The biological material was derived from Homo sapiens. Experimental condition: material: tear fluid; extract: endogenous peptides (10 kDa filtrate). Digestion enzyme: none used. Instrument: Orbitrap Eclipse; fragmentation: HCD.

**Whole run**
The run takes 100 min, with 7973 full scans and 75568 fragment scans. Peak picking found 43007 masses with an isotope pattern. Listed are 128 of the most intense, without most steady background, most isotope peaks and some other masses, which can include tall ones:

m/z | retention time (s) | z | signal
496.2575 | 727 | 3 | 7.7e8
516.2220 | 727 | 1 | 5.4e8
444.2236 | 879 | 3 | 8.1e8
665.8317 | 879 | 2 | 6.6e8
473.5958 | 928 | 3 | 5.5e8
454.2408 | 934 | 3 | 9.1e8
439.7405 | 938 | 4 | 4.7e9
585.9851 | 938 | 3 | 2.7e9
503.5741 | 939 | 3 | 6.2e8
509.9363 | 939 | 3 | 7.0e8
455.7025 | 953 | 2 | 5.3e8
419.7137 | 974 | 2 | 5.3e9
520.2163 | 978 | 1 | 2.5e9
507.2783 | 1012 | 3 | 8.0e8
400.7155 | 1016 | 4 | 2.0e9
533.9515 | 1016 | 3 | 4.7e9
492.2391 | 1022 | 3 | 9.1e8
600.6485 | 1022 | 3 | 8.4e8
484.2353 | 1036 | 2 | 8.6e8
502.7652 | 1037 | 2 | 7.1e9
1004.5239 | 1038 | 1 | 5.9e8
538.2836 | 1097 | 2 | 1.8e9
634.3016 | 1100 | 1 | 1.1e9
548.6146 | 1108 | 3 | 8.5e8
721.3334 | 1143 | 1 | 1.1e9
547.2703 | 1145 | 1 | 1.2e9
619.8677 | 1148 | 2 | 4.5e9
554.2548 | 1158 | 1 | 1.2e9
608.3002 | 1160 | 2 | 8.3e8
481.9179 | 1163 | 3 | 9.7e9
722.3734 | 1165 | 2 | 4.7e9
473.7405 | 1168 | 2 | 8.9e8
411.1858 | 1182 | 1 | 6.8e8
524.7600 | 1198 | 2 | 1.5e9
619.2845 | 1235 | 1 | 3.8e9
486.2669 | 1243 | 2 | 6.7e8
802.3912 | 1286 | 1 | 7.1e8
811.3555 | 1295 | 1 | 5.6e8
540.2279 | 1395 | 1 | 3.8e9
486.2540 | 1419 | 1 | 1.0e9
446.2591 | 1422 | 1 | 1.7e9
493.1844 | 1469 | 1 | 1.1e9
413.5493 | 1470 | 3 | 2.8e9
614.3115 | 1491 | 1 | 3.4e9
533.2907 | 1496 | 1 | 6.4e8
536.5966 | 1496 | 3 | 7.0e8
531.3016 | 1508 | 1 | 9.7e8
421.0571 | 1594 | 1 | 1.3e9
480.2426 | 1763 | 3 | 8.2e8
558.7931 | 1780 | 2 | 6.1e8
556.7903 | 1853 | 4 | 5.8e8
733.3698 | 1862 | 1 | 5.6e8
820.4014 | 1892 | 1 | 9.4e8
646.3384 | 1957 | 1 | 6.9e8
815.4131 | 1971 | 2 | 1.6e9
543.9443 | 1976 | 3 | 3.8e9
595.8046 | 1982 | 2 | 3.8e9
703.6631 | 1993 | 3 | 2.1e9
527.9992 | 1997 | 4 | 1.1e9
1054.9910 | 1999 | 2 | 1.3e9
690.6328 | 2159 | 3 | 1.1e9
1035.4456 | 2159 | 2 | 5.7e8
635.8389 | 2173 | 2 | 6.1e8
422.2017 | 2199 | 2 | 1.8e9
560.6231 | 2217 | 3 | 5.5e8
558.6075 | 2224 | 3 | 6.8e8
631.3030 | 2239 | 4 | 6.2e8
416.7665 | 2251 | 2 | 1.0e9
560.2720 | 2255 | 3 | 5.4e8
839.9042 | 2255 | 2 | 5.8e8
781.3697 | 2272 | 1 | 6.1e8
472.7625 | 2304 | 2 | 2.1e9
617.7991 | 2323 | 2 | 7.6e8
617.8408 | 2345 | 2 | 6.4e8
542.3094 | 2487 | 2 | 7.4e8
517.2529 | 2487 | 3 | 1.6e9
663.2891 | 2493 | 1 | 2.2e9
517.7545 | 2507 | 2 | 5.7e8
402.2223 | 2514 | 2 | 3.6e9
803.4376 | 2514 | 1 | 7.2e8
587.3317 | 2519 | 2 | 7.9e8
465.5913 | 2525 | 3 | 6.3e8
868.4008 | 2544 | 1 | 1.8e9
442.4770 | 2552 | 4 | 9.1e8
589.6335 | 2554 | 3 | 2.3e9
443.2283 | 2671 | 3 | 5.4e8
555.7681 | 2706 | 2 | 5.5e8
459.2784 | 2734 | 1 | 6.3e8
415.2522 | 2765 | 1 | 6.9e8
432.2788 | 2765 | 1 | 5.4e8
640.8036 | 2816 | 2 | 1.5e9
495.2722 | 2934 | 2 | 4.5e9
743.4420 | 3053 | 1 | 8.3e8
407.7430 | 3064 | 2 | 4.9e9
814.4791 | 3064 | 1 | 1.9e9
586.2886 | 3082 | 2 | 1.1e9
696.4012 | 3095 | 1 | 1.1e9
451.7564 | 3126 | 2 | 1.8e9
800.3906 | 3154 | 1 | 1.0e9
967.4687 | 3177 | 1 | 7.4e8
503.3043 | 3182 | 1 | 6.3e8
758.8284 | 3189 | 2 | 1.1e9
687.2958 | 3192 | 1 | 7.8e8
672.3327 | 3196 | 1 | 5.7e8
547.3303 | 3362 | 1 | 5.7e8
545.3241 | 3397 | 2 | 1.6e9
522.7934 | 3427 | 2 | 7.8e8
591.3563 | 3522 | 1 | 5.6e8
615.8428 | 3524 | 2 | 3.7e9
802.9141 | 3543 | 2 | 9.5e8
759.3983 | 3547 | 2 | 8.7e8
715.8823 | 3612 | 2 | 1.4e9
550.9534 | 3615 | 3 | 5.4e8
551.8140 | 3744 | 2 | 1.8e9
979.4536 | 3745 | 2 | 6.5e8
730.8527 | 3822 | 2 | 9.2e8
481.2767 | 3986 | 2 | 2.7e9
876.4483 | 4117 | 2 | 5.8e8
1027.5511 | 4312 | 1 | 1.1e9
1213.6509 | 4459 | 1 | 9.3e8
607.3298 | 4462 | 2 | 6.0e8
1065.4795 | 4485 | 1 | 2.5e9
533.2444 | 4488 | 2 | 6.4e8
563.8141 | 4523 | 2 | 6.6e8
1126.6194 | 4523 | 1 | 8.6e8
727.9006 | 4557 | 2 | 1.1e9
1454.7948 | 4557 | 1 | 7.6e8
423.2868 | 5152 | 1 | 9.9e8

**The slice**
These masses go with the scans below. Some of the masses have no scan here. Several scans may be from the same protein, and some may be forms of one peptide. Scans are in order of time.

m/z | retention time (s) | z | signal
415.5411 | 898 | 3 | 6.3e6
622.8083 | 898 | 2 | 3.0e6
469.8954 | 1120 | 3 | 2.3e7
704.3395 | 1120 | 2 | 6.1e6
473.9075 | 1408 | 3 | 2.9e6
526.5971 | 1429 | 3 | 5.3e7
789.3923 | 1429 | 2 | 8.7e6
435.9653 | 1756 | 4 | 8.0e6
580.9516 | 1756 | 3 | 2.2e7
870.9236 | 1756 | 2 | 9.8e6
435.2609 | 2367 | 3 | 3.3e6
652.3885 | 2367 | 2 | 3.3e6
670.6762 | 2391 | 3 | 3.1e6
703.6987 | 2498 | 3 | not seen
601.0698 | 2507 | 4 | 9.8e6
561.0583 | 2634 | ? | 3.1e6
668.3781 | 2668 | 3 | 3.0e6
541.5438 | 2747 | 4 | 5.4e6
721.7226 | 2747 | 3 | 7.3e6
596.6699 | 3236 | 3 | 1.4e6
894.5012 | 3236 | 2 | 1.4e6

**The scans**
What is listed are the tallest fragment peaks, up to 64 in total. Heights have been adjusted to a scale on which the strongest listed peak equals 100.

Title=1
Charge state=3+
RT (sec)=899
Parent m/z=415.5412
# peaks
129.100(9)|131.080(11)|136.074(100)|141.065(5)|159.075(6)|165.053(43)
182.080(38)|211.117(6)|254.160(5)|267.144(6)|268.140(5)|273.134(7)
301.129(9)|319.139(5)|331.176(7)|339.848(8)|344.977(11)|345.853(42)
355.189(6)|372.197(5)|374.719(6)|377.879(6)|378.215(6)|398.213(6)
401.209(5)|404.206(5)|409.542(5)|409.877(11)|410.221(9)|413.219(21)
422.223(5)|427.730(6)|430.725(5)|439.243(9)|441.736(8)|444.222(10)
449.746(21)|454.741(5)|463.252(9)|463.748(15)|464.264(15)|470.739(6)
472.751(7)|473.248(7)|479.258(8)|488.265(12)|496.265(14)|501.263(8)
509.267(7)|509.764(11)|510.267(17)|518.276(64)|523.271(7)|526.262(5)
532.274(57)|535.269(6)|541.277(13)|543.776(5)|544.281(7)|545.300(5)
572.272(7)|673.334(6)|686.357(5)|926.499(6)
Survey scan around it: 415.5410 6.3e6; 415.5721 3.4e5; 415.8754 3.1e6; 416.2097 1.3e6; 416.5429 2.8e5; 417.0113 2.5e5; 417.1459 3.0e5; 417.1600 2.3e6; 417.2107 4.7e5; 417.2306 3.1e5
Best hit: GTERQPRTHY
Probability correct: 99%
From: Lactotransferrin (LTF, P02788)
Peak annotations: 131.080 -> a2, 136.074 -> Imm-Y, 141.065 -> b2-H2O, 159.075 -> b2, 182.080 -> y1, 254.160 -> int PR, 301.129 -> y2-H2O, 319.139 -> y2, 401.209 -> y6(2+), 409.542 -> parent-H2O(3+), 413.219 -> b7(2+), 444.222 -> b4, 454.741 -> b8-H2O(2+), 463.748 -> b8(2+), 470.739 -> y7-NH3(2+), 479.258 -> y7(2+), 523.271 -> b9-H2O(2+), 532.274 -> b9(2+), 535.269 -> y8-NH3(2+), 543.776 -> y8(2+), 544.281 -> a5, 572.272 -> b5, 673.334 -> y5

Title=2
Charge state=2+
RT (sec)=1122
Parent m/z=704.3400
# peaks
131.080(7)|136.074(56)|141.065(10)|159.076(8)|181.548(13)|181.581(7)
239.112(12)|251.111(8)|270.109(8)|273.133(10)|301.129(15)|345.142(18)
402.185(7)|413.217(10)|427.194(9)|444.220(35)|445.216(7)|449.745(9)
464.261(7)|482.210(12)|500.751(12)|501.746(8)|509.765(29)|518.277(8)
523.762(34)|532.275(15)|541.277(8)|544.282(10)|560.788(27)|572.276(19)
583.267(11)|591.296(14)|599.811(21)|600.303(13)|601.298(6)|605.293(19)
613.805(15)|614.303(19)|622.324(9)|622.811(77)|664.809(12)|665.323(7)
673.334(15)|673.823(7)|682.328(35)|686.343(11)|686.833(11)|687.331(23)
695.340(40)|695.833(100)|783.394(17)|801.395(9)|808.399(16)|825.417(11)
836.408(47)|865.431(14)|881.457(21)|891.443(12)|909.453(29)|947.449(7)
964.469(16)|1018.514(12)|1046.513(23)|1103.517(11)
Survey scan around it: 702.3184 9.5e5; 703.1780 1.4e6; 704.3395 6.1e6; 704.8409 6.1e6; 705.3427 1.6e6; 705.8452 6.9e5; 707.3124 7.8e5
Against scan 1, the neutral mass is about 163.06 Da heavier. Recurring here: scan 1's b2, b4, b5, b7(2+) and b9(2+). Moved by the same mass, divided by the ion's charge: scan 1's y1 to 345.142 (y2 here), y2 to 482.210 (y3 here), y5 to 836.408 (y6 here), y7(2+) to 560.788 (y8(2+) here).
Best hit: GTERQPRTHYY
Probability correct: 99%
From: Lactotransferrin (LTF, P02788)
Peak annotations: 131.080 -> a2, 136.074 -> Imm-Y, 141.065 -> b2-H2O, 159.076 -> b2, 239.112 -> int TH, 270.109 -> b3-H2O, 273.133 -> int HY-CO, 301.129 -> int HY, 345.142 -> y2, 413.217 -> b7(2+), 427.194 -> b4-NH3, 444.220 -> b4, 482.210 -> y3, 523.762 -> b9-NH3(2+), 532.275 -> b9(2+), 544.282 -> a5, 560.788 -> y8(2+), 572.276 -> b5, 605.293 -> b10-NH3(2+), 613.805 -> b10(2+), 614.303 -> b10(2+) 13C, 695.340 -> parent-H2O(2+), 695.833 -> parent-NH3(2+), 808.399 -> b7-NH3, 825.417 -> b7, 836.408 -> y6, 909.453 -> b8-NH3, 947.449 -> y7-NH3, 964.469 -> y7, 1046.513 -> b9-NH3, 1103.517 -> y8-NH3

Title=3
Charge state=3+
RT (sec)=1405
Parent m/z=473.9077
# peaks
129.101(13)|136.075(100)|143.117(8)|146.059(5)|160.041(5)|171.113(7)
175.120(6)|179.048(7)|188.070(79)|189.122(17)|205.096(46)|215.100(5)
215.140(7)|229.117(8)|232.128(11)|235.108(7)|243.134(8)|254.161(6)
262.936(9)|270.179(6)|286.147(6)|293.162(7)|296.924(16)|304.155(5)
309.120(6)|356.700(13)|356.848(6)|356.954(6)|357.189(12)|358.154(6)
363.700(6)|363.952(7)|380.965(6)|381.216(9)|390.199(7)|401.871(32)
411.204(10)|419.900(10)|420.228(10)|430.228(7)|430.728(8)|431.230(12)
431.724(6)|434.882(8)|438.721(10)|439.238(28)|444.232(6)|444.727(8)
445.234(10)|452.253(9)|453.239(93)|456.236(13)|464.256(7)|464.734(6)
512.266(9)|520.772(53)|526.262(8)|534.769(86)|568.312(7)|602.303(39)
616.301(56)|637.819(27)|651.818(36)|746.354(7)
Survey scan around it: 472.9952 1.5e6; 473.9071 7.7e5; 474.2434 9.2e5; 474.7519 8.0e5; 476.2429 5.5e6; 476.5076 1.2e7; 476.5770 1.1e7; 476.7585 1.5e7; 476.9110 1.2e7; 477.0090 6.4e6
Best hit: ERQPRTHYYAV
Probability correct: 99%
From: Lactotransferrin (LTF, P02788)
Peak annotations: 136.075 -> Imm-Y, 171.113 -> y2-H2O, 189.122 -> y2, 286.147 -> b2, 444.232 -> b7-H2O(2+), 444.727 -> b7-NH3(2+), 453.239 -> b7(2+), 534.769 -> b8(2+), 616.301 -> b9(2+), 651.818 -> b10(2+)

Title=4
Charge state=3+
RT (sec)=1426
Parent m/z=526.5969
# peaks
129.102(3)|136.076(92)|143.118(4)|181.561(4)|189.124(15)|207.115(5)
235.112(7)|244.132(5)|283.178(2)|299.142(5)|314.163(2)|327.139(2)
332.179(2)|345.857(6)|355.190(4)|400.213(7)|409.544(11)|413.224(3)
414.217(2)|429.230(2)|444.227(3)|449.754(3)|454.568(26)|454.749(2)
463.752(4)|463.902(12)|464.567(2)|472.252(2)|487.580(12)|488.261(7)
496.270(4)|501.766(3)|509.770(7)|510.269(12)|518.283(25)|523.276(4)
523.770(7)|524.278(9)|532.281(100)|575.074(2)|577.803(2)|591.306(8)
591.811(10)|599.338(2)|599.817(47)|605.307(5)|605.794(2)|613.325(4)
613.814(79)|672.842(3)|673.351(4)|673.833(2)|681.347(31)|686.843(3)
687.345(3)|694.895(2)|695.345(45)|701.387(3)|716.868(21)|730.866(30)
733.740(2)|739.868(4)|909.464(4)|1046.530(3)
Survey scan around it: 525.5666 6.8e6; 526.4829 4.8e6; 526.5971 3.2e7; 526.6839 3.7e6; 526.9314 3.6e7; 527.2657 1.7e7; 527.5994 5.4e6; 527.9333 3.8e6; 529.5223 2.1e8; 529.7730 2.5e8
Against scan 3, the neutral mass is about 158.07 Da heavier. Recurring here: scan 3's y2. Shifted by that mass, divided by the ion's charge: scan 3's b7(2+) to 532.281 (b9(2+) here), b8(2+) to 613.814 (b10(2+) here), b9(2+) to 695.345 (b11(2+) here), b10(2+) to 730.866 (b12(2+) here).
Best hit: GTERQPRTHYYAV
Probability correct: 99%
From: Lactotransferrin (LTF, P02788)
Peak annotations: 136.076 -> Imm-Y, 189.124 -> y2, 207.115 -> int YA-CO, 235.112 -> int YA, 299.142 -> int YY-CO, 327.139 -> int YY, 413.224 -> b7(2+), 414.217 -> int ERQ, 444.227 -> b4, 454.749 -> b8-H2O(2+), 463.752 -> b8(2+), 523.276 -> b9-H2O(2+), 523.770 -> b9-NH3(2+), 532.281 -> b9(2+), 613.814 -> b10(2+), 695.345 -> b11(2+), 730.866 -> b12(2+), 909.464 -> y7, 1046.530 -> b9-NH3

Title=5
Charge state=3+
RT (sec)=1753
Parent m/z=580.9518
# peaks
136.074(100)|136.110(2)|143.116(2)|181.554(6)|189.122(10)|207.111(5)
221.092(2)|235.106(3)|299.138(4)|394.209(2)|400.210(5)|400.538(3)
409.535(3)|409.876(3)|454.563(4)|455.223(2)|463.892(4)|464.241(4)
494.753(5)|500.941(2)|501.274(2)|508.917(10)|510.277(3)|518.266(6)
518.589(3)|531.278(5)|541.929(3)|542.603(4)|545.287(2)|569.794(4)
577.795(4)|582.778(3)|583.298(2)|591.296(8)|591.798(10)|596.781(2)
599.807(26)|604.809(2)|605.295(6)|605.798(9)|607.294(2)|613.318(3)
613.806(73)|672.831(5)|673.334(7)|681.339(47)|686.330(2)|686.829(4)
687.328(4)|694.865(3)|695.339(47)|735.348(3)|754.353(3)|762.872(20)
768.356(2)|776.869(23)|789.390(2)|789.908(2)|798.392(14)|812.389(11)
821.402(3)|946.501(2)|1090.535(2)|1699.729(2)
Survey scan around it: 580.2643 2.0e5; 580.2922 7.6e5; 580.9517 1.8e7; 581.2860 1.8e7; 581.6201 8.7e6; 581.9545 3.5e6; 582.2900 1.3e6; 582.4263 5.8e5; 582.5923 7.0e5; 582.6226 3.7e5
Compared with scan 4, this peptide measures about 163.06 Da heavier. Recurring here: scan 4's y2. Moved by the same mass, divided by the ion's charge: that scan's b4 to 607.294 (b5 here), b7(2+) to 494.753 (b8(2+) here), b9(2+) to 613.806 (b10(2+) here), b10(2+) to 695.339 (b11(2+) here), b11(2+) to 776.869 (b12(2+) here).
Best hit: YGTERQPRTHYYAV
Probability correct: 99%
From: Lactotransferrin (LTF, P02788)
Peak annotations: 136.074 -> Imm-Y, 189.122 -> y2, 207.111 -> int YA-CO, 221.092 -> b2, 235.106 -> int YA, 494.753 -> b8(2+), 604.809 -> b10-H2O(2+), 605.295 -> b10-NH3(2+), 605.798 -> b10-NH3(2+) 13C, 607.294 -> b5, 613.806 -> b10(2+), 686.330 -> b11-H2O(2+), 686.829 -> b11-NH3(2+), 687.328 -> b11-NH3(2+) 13C, 695.339 -> b11(2+), 735.348 -> b6, 768.356 -> b12-NH3(2+), 776.869 -> b12(2+), 789.390 -> y13(2+), 812.389 -> b13(2+)

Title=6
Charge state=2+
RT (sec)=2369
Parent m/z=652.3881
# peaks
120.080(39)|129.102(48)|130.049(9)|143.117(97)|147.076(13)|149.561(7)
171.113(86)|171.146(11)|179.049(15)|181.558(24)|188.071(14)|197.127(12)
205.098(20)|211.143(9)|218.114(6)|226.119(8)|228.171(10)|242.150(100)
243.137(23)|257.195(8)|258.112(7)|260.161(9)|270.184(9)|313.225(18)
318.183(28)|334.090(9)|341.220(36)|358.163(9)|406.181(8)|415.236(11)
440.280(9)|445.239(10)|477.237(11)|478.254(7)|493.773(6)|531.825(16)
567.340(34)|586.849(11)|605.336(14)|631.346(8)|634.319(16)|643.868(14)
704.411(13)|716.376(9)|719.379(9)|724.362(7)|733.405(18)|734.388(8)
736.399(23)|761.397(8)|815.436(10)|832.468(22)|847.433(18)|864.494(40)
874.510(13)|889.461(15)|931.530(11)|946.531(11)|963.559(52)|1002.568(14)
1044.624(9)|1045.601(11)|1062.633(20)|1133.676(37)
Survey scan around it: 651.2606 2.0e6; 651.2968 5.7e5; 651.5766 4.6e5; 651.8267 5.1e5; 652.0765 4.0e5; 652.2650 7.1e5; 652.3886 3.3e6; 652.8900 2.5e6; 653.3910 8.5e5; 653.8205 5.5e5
Best hit: AVAVVKKGGSFQL
Probability correct: 99%
From: Lactotransferrin (LTF, P02788)
Peak annotations: 120.080 -> Imm-F, 143.117 -> a2, 171.113 -> b2, 228.171 -> int VK, 242.150 -> b3, 243.137 -> y2-NH3, 260.161 -> y2, 270.184 -> int VAV, 313.225 -> a4, 341.220 -> b4, 440.280 -> b5, 477.237 -> y4-NH3, 531.825 -> y10(2+), 567.340 -> y11(2+), 586.849 -> b12(2+), 643.868 -> parent-NH3(2+), 719.379 -> y7-NH3, 736.399 -> y7, 864.494 -> y8, 946.531 -> y9-NH3, 963.559 -> y9, 1044.624 -> b11, 1045.601 -> y10-NH3, 1062.633 -> y10, 1133.676 -> y11

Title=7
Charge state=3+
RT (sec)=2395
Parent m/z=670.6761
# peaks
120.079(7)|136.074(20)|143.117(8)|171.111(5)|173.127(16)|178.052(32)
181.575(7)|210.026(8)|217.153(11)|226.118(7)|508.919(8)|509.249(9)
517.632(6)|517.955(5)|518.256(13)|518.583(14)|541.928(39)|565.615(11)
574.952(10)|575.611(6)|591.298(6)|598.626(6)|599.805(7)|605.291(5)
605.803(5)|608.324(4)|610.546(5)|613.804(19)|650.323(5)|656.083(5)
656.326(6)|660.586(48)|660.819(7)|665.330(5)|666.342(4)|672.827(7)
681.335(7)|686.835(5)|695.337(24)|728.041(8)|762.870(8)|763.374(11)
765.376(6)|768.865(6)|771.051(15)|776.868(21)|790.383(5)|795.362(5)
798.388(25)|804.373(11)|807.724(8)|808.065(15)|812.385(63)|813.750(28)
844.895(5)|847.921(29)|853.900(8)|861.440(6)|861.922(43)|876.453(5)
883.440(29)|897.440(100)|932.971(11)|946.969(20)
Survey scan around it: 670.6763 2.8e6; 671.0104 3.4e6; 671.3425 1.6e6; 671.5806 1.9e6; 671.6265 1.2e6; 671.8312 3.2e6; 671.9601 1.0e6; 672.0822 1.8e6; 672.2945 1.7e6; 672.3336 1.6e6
Relative to scan 5, this peptide measures about 269.17 Da heavier. Shared peaks include that scan's b10(2+), b11(2+), b12(2+) and b13(2+).
Best hit: YGTERQPRTHYYAVAVV
Probability correct: 90%
From: Lactotransferrin (LTF, P02788)
Peak annotations: 136.074 -> Imm-Y, 217.153 -> y2, 605.291 -> b10-NH3(2+), 613.804 -> b10(2+), 695.337 -> b11(2+), 776.868 -> b12(2+), 812.385 -> b13(2+), 861.922 -> b14(2+), 897.440 -> b15(2+), 946.969 -> b16(2+)

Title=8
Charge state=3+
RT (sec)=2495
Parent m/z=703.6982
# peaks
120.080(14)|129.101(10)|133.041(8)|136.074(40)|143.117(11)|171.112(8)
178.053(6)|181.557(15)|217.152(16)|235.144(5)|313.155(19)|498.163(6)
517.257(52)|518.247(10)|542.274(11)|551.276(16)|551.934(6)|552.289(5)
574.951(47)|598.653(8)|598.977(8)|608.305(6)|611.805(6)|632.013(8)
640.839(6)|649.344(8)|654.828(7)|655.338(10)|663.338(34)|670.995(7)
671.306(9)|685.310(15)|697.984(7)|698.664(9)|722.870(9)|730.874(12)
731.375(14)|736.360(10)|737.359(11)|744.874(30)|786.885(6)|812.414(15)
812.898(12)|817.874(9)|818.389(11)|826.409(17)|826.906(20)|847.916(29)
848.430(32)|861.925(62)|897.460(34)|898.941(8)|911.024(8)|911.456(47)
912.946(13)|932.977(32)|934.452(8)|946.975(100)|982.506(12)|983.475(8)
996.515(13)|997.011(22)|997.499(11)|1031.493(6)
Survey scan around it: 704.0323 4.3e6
Against scan 7, this peptide measures about 99.07 Da heavier. Recurring here: scan 7's y2. Shifted by that mass, divided by the ion's charge: that scan's b10(2+) to 663.338 (b11(2+) here), b11(2+) to 744.874 (b12(2+) here), b12(2+) to 826.409 (b13(2+) here), b13(2+) to 861.925 (b14(2+) here), b14(2+) to 911.456 (b15(2+) here).
Best hit: VYGTERQPRTHYYAVAVV
Probability correct: 90%
From: Lactotransferrin (LTF, P02788)
Peak annotations: 136.074 -> Imm-Y, 217.152 -> y2, 235.144 -> a2, 654.828 -> b11-NH3(2+), 663.338 -> b11(2+), 736.360 -> b12-NH3(2+), 744.874 -> b12(2+), 826.409 -> b13(2+), 826.906 -> b13(2+) 13C, 861.925 -> b14(2+), 911.456 -> b15(2+), 946.975 -> b16(2+), 996.515 -> b17(2+), 997.011 -> y17-NH3(2+)

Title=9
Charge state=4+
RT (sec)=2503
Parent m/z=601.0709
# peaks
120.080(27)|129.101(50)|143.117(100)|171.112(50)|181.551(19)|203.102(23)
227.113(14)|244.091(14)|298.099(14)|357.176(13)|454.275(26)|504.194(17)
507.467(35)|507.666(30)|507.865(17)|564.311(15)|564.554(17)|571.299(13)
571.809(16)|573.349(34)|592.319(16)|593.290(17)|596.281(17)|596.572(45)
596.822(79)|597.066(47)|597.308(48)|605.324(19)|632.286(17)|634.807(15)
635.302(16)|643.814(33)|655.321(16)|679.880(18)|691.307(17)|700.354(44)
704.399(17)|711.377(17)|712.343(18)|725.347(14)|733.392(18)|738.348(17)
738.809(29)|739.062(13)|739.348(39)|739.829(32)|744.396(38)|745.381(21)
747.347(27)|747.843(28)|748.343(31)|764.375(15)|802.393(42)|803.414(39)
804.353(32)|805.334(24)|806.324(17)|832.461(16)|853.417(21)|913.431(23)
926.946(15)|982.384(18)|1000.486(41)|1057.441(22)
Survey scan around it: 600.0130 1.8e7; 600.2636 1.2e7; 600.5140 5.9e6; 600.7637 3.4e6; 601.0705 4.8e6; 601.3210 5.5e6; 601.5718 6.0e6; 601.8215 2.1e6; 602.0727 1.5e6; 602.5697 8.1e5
Best hit: AVVKKGGSFQLNELQGLKSC[Carbamidomethyl]HT
Probability correct: 90%
From: Lactotransferrin (LTF, P02788)
Peak annotations: 120.080 -> Imm-F, 143.117 -> a2, 171.112 -> b2, 504.194 -> y4, 596.572 -> parent-H2O(4+), 596.822 -> parent-NH3(4+), 632.286 -> y5, 634.807 -> y11-H2O(2+), 635.302 -> y11-NH3(2+), 643.814 -> y11(2+), 679.880 -> b13(2+), 700.354 -> y12(2+), 711.377 -> y19(3+), 744.396 -> y20(3+), 745.381 -> y6, 764.375 -> y13(2+), 802.393 -> y7, 913.431 -> y8-NH3

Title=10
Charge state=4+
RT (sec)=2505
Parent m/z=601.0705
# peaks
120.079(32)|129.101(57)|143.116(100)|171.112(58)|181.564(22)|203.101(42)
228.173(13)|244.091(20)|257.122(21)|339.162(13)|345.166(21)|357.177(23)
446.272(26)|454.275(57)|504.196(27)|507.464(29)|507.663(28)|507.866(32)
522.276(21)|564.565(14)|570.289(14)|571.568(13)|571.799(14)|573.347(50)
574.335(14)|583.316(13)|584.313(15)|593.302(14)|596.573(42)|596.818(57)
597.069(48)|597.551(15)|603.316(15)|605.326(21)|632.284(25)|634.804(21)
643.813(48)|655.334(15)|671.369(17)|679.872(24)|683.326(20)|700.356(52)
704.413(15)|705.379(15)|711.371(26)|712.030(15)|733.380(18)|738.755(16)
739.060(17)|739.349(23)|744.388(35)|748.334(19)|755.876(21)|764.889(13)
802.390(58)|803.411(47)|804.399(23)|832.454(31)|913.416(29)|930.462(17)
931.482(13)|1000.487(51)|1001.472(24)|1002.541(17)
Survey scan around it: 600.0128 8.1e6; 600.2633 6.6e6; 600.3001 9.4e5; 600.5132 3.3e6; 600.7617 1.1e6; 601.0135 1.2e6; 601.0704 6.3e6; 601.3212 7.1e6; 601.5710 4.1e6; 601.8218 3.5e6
Same precursor as scan 9 and at about the same time. Shared peaks include scan 9's b13(2+), y4, y5, y7, y11(2+), y12(2+), y19(3+) and y20(3+).
Best hit: AVVKKGGSFQLNELQGLKSC[Carbamidomethyl]HT
Probability correct: 90%
From: Lactotransferrin (LTF, P02788)
Peak annotations: 120.079 -> Imm-F, 143.116 -> a2, 171.112 -> b2, 228.173 -> int VK, 244.091 -> int NE, 257.122 -> y2, 357.177 -> int LNE, 504.196 -> y4, 522.276 -> y9(2+), 583.316 -> y21(4+), 596.573 -> parent-H2O(4+), 596.818 -> parent-NH3(4+), 597.069 -> parent-NH3(4+) 13C, 632.284 -> y5, 634.804 -> y11-H2O(2+), 643.813 -> y11(2+), 671.369 -> b13-NH3(2+), 679.872 -> b13(2+), 700.356 -> y12(2+), 711.371 -> y19(3+), 744.388 -> y20(3+), 755.876 -> y13-NH3(2+), 802.390 -> y7, 913.416 -> y8-NH3, 930.462 -> y8

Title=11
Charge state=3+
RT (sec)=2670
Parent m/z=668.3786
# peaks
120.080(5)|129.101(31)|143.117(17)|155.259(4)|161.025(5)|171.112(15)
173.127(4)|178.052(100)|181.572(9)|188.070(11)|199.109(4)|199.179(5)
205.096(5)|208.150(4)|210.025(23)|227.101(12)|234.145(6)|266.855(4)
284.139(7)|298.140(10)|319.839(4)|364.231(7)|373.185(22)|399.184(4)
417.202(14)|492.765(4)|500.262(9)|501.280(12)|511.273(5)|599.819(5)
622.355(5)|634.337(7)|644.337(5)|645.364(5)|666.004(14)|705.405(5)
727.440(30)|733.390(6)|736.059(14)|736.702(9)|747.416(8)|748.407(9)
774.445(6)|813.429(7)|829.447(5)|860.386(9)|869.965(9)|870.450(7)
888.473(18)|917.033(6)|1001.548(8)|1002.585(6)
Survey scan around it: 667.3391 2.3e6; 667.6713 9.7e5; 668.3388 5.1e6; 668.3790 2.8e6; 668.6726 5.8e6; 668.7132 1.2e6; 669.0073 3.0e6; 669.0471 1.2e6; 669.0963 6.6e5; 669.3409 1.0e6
Compared with scan 10, the neutral mass is about 398.14 Da lighter. The peaks in common include that scan's b2. Shifted by that mass, divided by the ion's charge: scan 10's y5 to 234.145 (y2 here), y12(2+) to 501.280 (y9(2+) here).
Best hit: AVVKKGGSFQLNELQGLKS
Probability correct: 90%
From: Lactotransferrin (LTF, P02788)
Peak annotations: 120.080 -> Imm-F, 143.117 -> a2, 171.112 -> b2, 234.145 -> y2, 364.231 -> b8(2+), 492.765 -> y9-NH3(2+), 501.280 -> y9(2+), 727.440 -> b8, 774.445 -> y7, 888.473 -> y8, 917.033 -> y17(2+), 1001.548 -> y9, 1002.585 -> b10

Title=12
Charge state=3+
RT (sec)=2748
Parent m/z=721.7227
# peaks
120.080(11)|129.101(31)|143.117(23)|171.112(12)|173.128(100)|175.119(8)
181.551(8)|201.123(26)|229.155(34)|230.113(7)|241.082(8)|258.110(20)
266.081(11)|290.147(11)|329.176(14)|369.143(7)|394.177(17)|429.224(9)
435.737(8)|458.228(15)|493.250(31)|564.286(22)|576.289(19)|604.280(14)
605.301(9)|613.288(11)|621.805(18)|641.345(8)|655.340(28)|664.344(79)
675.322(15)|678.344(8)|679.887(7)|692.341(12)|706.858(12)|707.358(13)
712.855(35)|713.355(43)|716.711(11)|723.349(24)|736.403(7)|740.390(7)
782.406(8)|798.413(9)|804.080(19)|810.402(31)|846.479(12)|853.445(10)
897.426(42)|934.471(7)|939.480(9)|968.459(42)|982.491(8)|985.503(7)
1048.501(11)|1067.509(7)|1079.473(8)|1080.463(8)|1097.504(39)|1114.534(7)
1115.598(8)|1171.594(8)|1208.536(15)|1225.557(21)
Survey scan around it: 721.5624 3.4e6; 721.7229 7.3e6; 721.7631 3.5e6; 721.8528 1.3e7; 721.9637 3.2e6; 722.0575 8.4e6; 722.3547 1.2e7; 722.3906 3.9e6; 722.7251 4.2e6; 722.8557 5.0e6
Against scan 11, this peptide measures about 160.03 Da heavier. Recurring here: that scan's b2. Moved by the same mass: that scan's y2 to 394.177 (y3 here), y7 to 934.471 (y8 here), y8 to 1048.501 (y9 here).
Best hit: AVVKKGGSFQLNELQGLKSC[Carbamidomethyl]
Probability correct: 90%
From: Lactotransferrin (LTF, P02788)
Peak annotations: 120.080 -> Imm-F, 143.117 -> a2, 171.112 -> b2, 266.081 -> y2, 394.177 -> y3, 564.286 -> y5, 675.322 -> y6-NH3, 679.887 -> b13(2+), 692.341 -> y6, 736.403 -> b14(2+), 810.402 -> y15-H2O(2+), 934.471 -> y8, 1048.501 -> y9

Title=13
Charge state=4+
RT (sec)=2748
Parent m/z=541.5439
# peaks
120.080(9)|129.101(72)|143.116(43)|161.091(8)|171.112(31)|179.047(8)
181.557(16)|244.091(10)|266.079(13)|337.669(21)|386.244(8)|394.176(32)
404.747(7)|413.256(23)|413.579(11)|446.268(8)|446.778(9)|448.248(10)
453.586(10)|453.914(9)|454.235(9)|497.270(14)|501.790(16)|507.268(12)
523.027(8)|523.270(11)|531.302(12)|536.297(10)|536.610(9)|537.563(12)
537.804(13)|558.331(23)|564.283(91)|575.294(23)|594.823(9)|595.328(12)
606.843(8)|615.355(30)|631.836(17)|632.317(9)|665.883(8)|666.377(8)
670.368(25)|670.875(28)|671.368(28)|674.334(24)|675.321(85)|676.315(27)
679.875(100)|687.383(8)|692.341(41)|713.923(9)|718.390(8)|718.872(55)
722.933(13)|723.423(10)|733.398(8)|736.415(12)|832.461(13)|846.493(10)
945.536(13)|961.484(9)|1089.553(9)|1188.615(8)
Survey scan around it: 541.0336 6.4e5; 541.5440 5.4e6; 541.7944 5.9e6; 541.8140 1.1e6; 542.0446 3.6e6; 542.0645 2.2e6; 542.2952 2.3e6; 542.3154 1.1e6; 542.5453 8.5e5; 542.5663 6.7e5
Same neutral mass as scan 12, at another charge and at about the same time. Shared peaks include that scan's b2, b13(2+), b14(2+), y2, y3, y5 and y6.
Best hit: AVVKKGGSFQLNELQGLKSC[Carbamidomethyl]
Probability correct: 99%
From: Lactotransferrin (LTF, P02788)
Peak annotations: 120.080 -> Imm-F, 143.116 -> a2, 171.112 -> b2, 179.047 -> y1, 244.091 -> int NE, 266.079 -> y2, 337.669 -> y6-H2O(2+), 394.176 -> y3, 453.586 -> b13(3+), 501.790 -> b10(2+), 507.268 -> y4, 558.331 -> b11(2+), 564.283 -> y5, 606.843 -> b12-NH3(2+), 615.355 -> b12(2+), 670.875 -> b13-H2O(2+), 671.368 -> b13-NH3(2+), 674.334 -> y6-H2O, 675.321 -> y6-NH3, 679.875 -> b13(2+), 692.341 -> y6, 718.872 -> y12(2+), 736.415 -> b14(2+)

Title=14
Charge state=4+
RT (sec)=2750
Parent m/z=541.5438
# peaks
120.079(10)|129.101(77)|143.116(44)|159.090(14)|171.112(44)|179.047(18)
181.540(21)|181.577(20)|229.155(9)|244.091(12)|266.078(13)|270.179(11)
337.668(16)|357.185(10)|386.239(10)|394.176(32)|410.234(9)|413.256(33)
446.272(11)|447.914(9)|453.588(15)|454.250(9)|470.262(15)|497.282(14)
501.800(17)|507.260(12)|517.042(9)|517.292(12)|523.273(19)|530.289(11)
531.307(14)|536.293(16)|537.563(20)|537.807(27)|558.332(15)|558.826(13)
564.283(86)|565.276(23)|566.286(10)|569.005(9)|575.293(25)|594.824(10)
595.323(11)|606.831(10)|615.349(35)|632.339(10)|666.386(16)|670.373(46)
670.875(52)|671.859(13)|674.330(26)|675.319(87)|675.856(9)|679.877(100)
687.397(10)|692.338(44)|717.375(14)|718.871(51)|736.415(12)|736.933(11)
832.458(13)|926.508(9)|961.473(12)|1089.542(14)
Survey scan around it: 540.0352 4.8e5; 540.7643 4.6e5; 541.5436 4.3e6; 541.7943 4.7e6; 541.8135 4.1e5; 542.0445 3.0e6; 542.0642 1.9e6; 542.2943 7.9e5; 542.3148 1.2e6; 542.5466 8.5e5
The same neutral mass as scan 12, in a different charge state and at about the same time. Shared peaks include that scan's b2, b13(2+), b14(2+), y2, y3, y5 and y6.
Best hit: AVVKKGGSFQLNELQGLKSC[Carbamidomethyl]
Probability correct: 99%
From: Lactotransferrin (LTF, P02788)
Peak annotations: 120.079 -> Imm-F, 143.116 -> a2, 171.112 -> b2, 179.047 -> y1, 244.091 -> int NE, 266.078 -> y2, 270.179 -> b3, 337.668 -> y6-H2O(2+), 386.239 -> int GLKS, 394.176 -> y3, 453.588 -> b13(3+), 470.262 -> int LNEL, 501.800 -> b10(2+), 507.260 -> y4, 558.332 -> b11(2+), 564.283 -> y5, 606.831 -> b12-NH3(2+), 615.349 -> b12(2+), 670.875 -> b13-H2O(2+), 674.330 -> y6-H2O, 675.319 -> y6-NH3, 679.877 -> b13(2+), 692.338 -> y6, 718.871 -> y12(2+), 736.415 -> b14(2+)

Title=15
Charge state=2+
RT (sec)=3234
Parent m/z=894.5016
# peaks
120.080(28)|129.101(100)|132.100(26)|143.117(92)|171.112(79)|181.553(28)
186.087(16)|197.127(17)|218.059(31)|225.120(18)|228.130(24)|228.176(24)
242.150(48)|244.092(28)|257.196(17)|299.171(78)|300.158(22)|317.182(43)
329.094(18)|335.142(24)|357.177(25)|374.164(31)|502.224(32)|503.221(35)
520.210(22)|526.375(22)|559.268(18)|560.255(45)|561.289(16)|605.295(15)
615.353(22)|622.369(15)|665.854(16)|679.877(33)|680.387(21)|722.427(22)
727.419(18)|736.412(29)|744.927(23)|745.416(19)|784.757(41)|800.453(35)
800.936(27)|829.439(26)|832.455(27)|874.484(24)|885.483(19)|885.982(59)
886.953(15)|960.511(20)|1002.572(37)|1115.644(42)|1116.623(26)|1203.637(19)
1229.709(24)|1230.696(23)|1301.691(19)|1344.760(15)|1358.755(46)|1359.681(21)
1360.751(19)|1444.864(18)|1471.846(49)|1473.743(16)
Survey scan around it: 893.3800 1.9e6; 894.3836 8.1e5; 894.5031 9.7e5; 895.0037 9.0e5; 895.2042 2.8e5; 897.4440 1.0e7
Against scan 14, this peptide measures about 375.16 Da lighter. Shared peaks include scan 14's b2, b12(2+), b13(2+) and b14(2+). Shifted by that mass: that scan's y4 to 132.100 (y1 here), y6 to 317.182 (y3 here).
Best hit: AVVKKGGSFQLNELQGL
Probability correct: 99%
From: Lactotransferrin (LTF, P02788)
Peak annotations: 120.080 -> Imm-F, 132.100 -> y1, 143.117 -> a2, 171.112 -> b2, 299.171 -> y3-H2O, 300.158 -> y3-NH3, 317.182 -> y3, 357.177 -> int LNE, 526.375 -> b5, 615.353 -> b12(2+), 679.877 -> b13(2+), 727.419 -> b14-H2O(2+), 736.412 -> b14(2+), 800.453 -> b15(2+), 800.936 -> y15-NH3(2+), 885.483 -> parent-H2O(2+), 885.982 -> parent-NH3(2+), 1002.572 -> b10, 1115.644 -> b11, 1229.709 -> b12, 1358.755 -> b13, 1471.846 -> b14

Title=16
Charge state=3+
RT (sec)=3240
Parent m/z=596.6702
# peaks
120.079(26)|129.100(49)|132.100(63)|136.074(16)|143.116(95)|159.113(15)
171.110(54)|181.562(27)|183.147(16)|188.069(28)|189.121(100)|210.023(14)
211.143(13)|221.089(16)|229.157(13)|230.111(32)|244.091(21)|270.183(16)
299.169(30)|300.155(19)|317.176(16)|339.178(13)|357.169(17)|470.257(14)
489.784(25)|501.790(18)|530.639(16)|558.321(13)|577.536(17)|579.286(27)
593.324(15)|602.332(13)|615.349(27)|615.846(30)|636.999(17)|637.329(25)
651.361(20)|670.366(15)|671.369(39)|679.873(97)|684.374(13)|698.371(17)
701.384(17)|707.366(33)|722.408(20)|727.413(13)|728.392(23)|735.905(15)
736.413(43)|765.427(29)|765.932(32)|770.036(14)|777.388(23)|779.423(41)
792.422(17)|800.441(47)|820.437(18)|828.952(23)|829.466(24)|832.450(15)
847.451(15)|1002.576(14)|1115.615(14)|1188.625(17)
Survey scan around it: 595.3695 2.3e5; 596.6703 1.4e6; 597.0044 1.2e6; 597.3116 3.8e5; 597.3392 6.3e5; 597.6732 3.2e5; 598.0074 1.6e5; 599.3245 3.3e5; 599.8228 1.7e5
The same neutral mass as scan 15, at another charge and at about the same time. Shared peaks include that scan's b2, b10, b12(2+), b13(2+), b14(2+), b15(2+), y1 and y3.
Best hit: AVVKKGGSFQLNELQGL
Probability correct: 99%
From: Lactotransferrin (LTF, P02788)
Peak annotations: 120.079 -> Imm-F, 132.100 -> y1, 143.116 -> a2, 171.110 -> b2, 189.121 -> y2, 244.091 -> int NE, 270.183 -> b3, 299.169 -> y3-H2O, 300.155 -> y3-NH3, 317.176 -> y3, 470.257 -> int LNEL, 501.790 -> b10(2+), 558.321 -> b11(2+), 615.349 -> b12(2+), 615.846 -> b12(2+) 13C, 671.369 -> b13-NH3(2+), 679.873 -> b13(2+), 727.413 -> b14-H2O(2+), 736.413 -> b14(2+), 800.441 -> b15(2+), 820.437 -> b16-NH3(2+), 828.952 -> b16(2+), 1002.576 -> b10

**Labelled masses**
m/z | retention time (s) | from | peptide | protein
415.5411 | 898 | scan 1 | GTERQPRTHY | LTF
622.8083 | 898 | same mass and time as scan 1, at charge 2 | GTERQPRTHY | LTF
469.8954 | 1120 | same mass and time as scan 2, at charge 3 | GTERQPRTHYY | LTF
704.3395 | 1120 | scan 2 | GTERQPRTHYY | LTF
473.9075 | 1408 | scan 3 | ERQPRTHYYAV | LTF
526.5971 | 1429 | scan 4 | GTERQPRTHYYAV | LTF
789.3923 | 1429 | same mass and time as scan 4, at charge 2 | GTERQPRTHYYAV | LTF
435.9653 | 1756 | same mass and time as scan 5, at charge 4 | YGTERQPRTHYYAV | LTF
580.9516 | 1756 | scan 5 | YGTERQPRTHYYAV | LTF
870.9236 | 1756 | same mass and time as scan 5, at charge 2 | YGTERQPRTHYYAV | LTF
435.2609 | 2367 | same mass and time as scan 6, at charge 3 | AVAVVKKGGSFQL | LTF
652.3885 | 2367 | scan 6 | AVAVVKKGGSFQL | LTF
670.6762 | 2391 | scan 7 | YGTERQPRTHYYAVAVV | LTF
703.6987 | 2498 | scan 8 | VYGTERQPRTHYYAVAVV | LTF
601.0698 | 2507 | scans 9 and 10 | AVVKKGGSFQLNELQGLKSC[Carbamidomethyl]HT | LTF
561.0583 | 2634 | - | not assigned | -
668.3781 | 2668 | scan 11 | AVVKKGGSFQLNELQGLKS | LTF
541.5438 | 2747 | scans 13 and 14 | AVVKKGGSFQLNELQGLKSC[Carbamidomethyl] | LTF
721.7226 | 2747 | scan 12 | AVVKKGGSFQLNELQGLKSC[Carbamidomethyl] | LTF
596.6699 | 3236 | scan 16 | AVVKKGGSFQLNELQGL | LTF
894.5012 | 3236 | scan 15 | AVVKKGGSFQLNELQGL | LTF

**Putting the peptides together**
- Scans 1, 2, 3, 4, 5, 6, 7, 8, 9, 10, 11, 12, 13, 14, 15 and 16: 12 peptides of Lactotransferrin (LTF, P02788). These scans cover residues 100-136 of its 710 residues.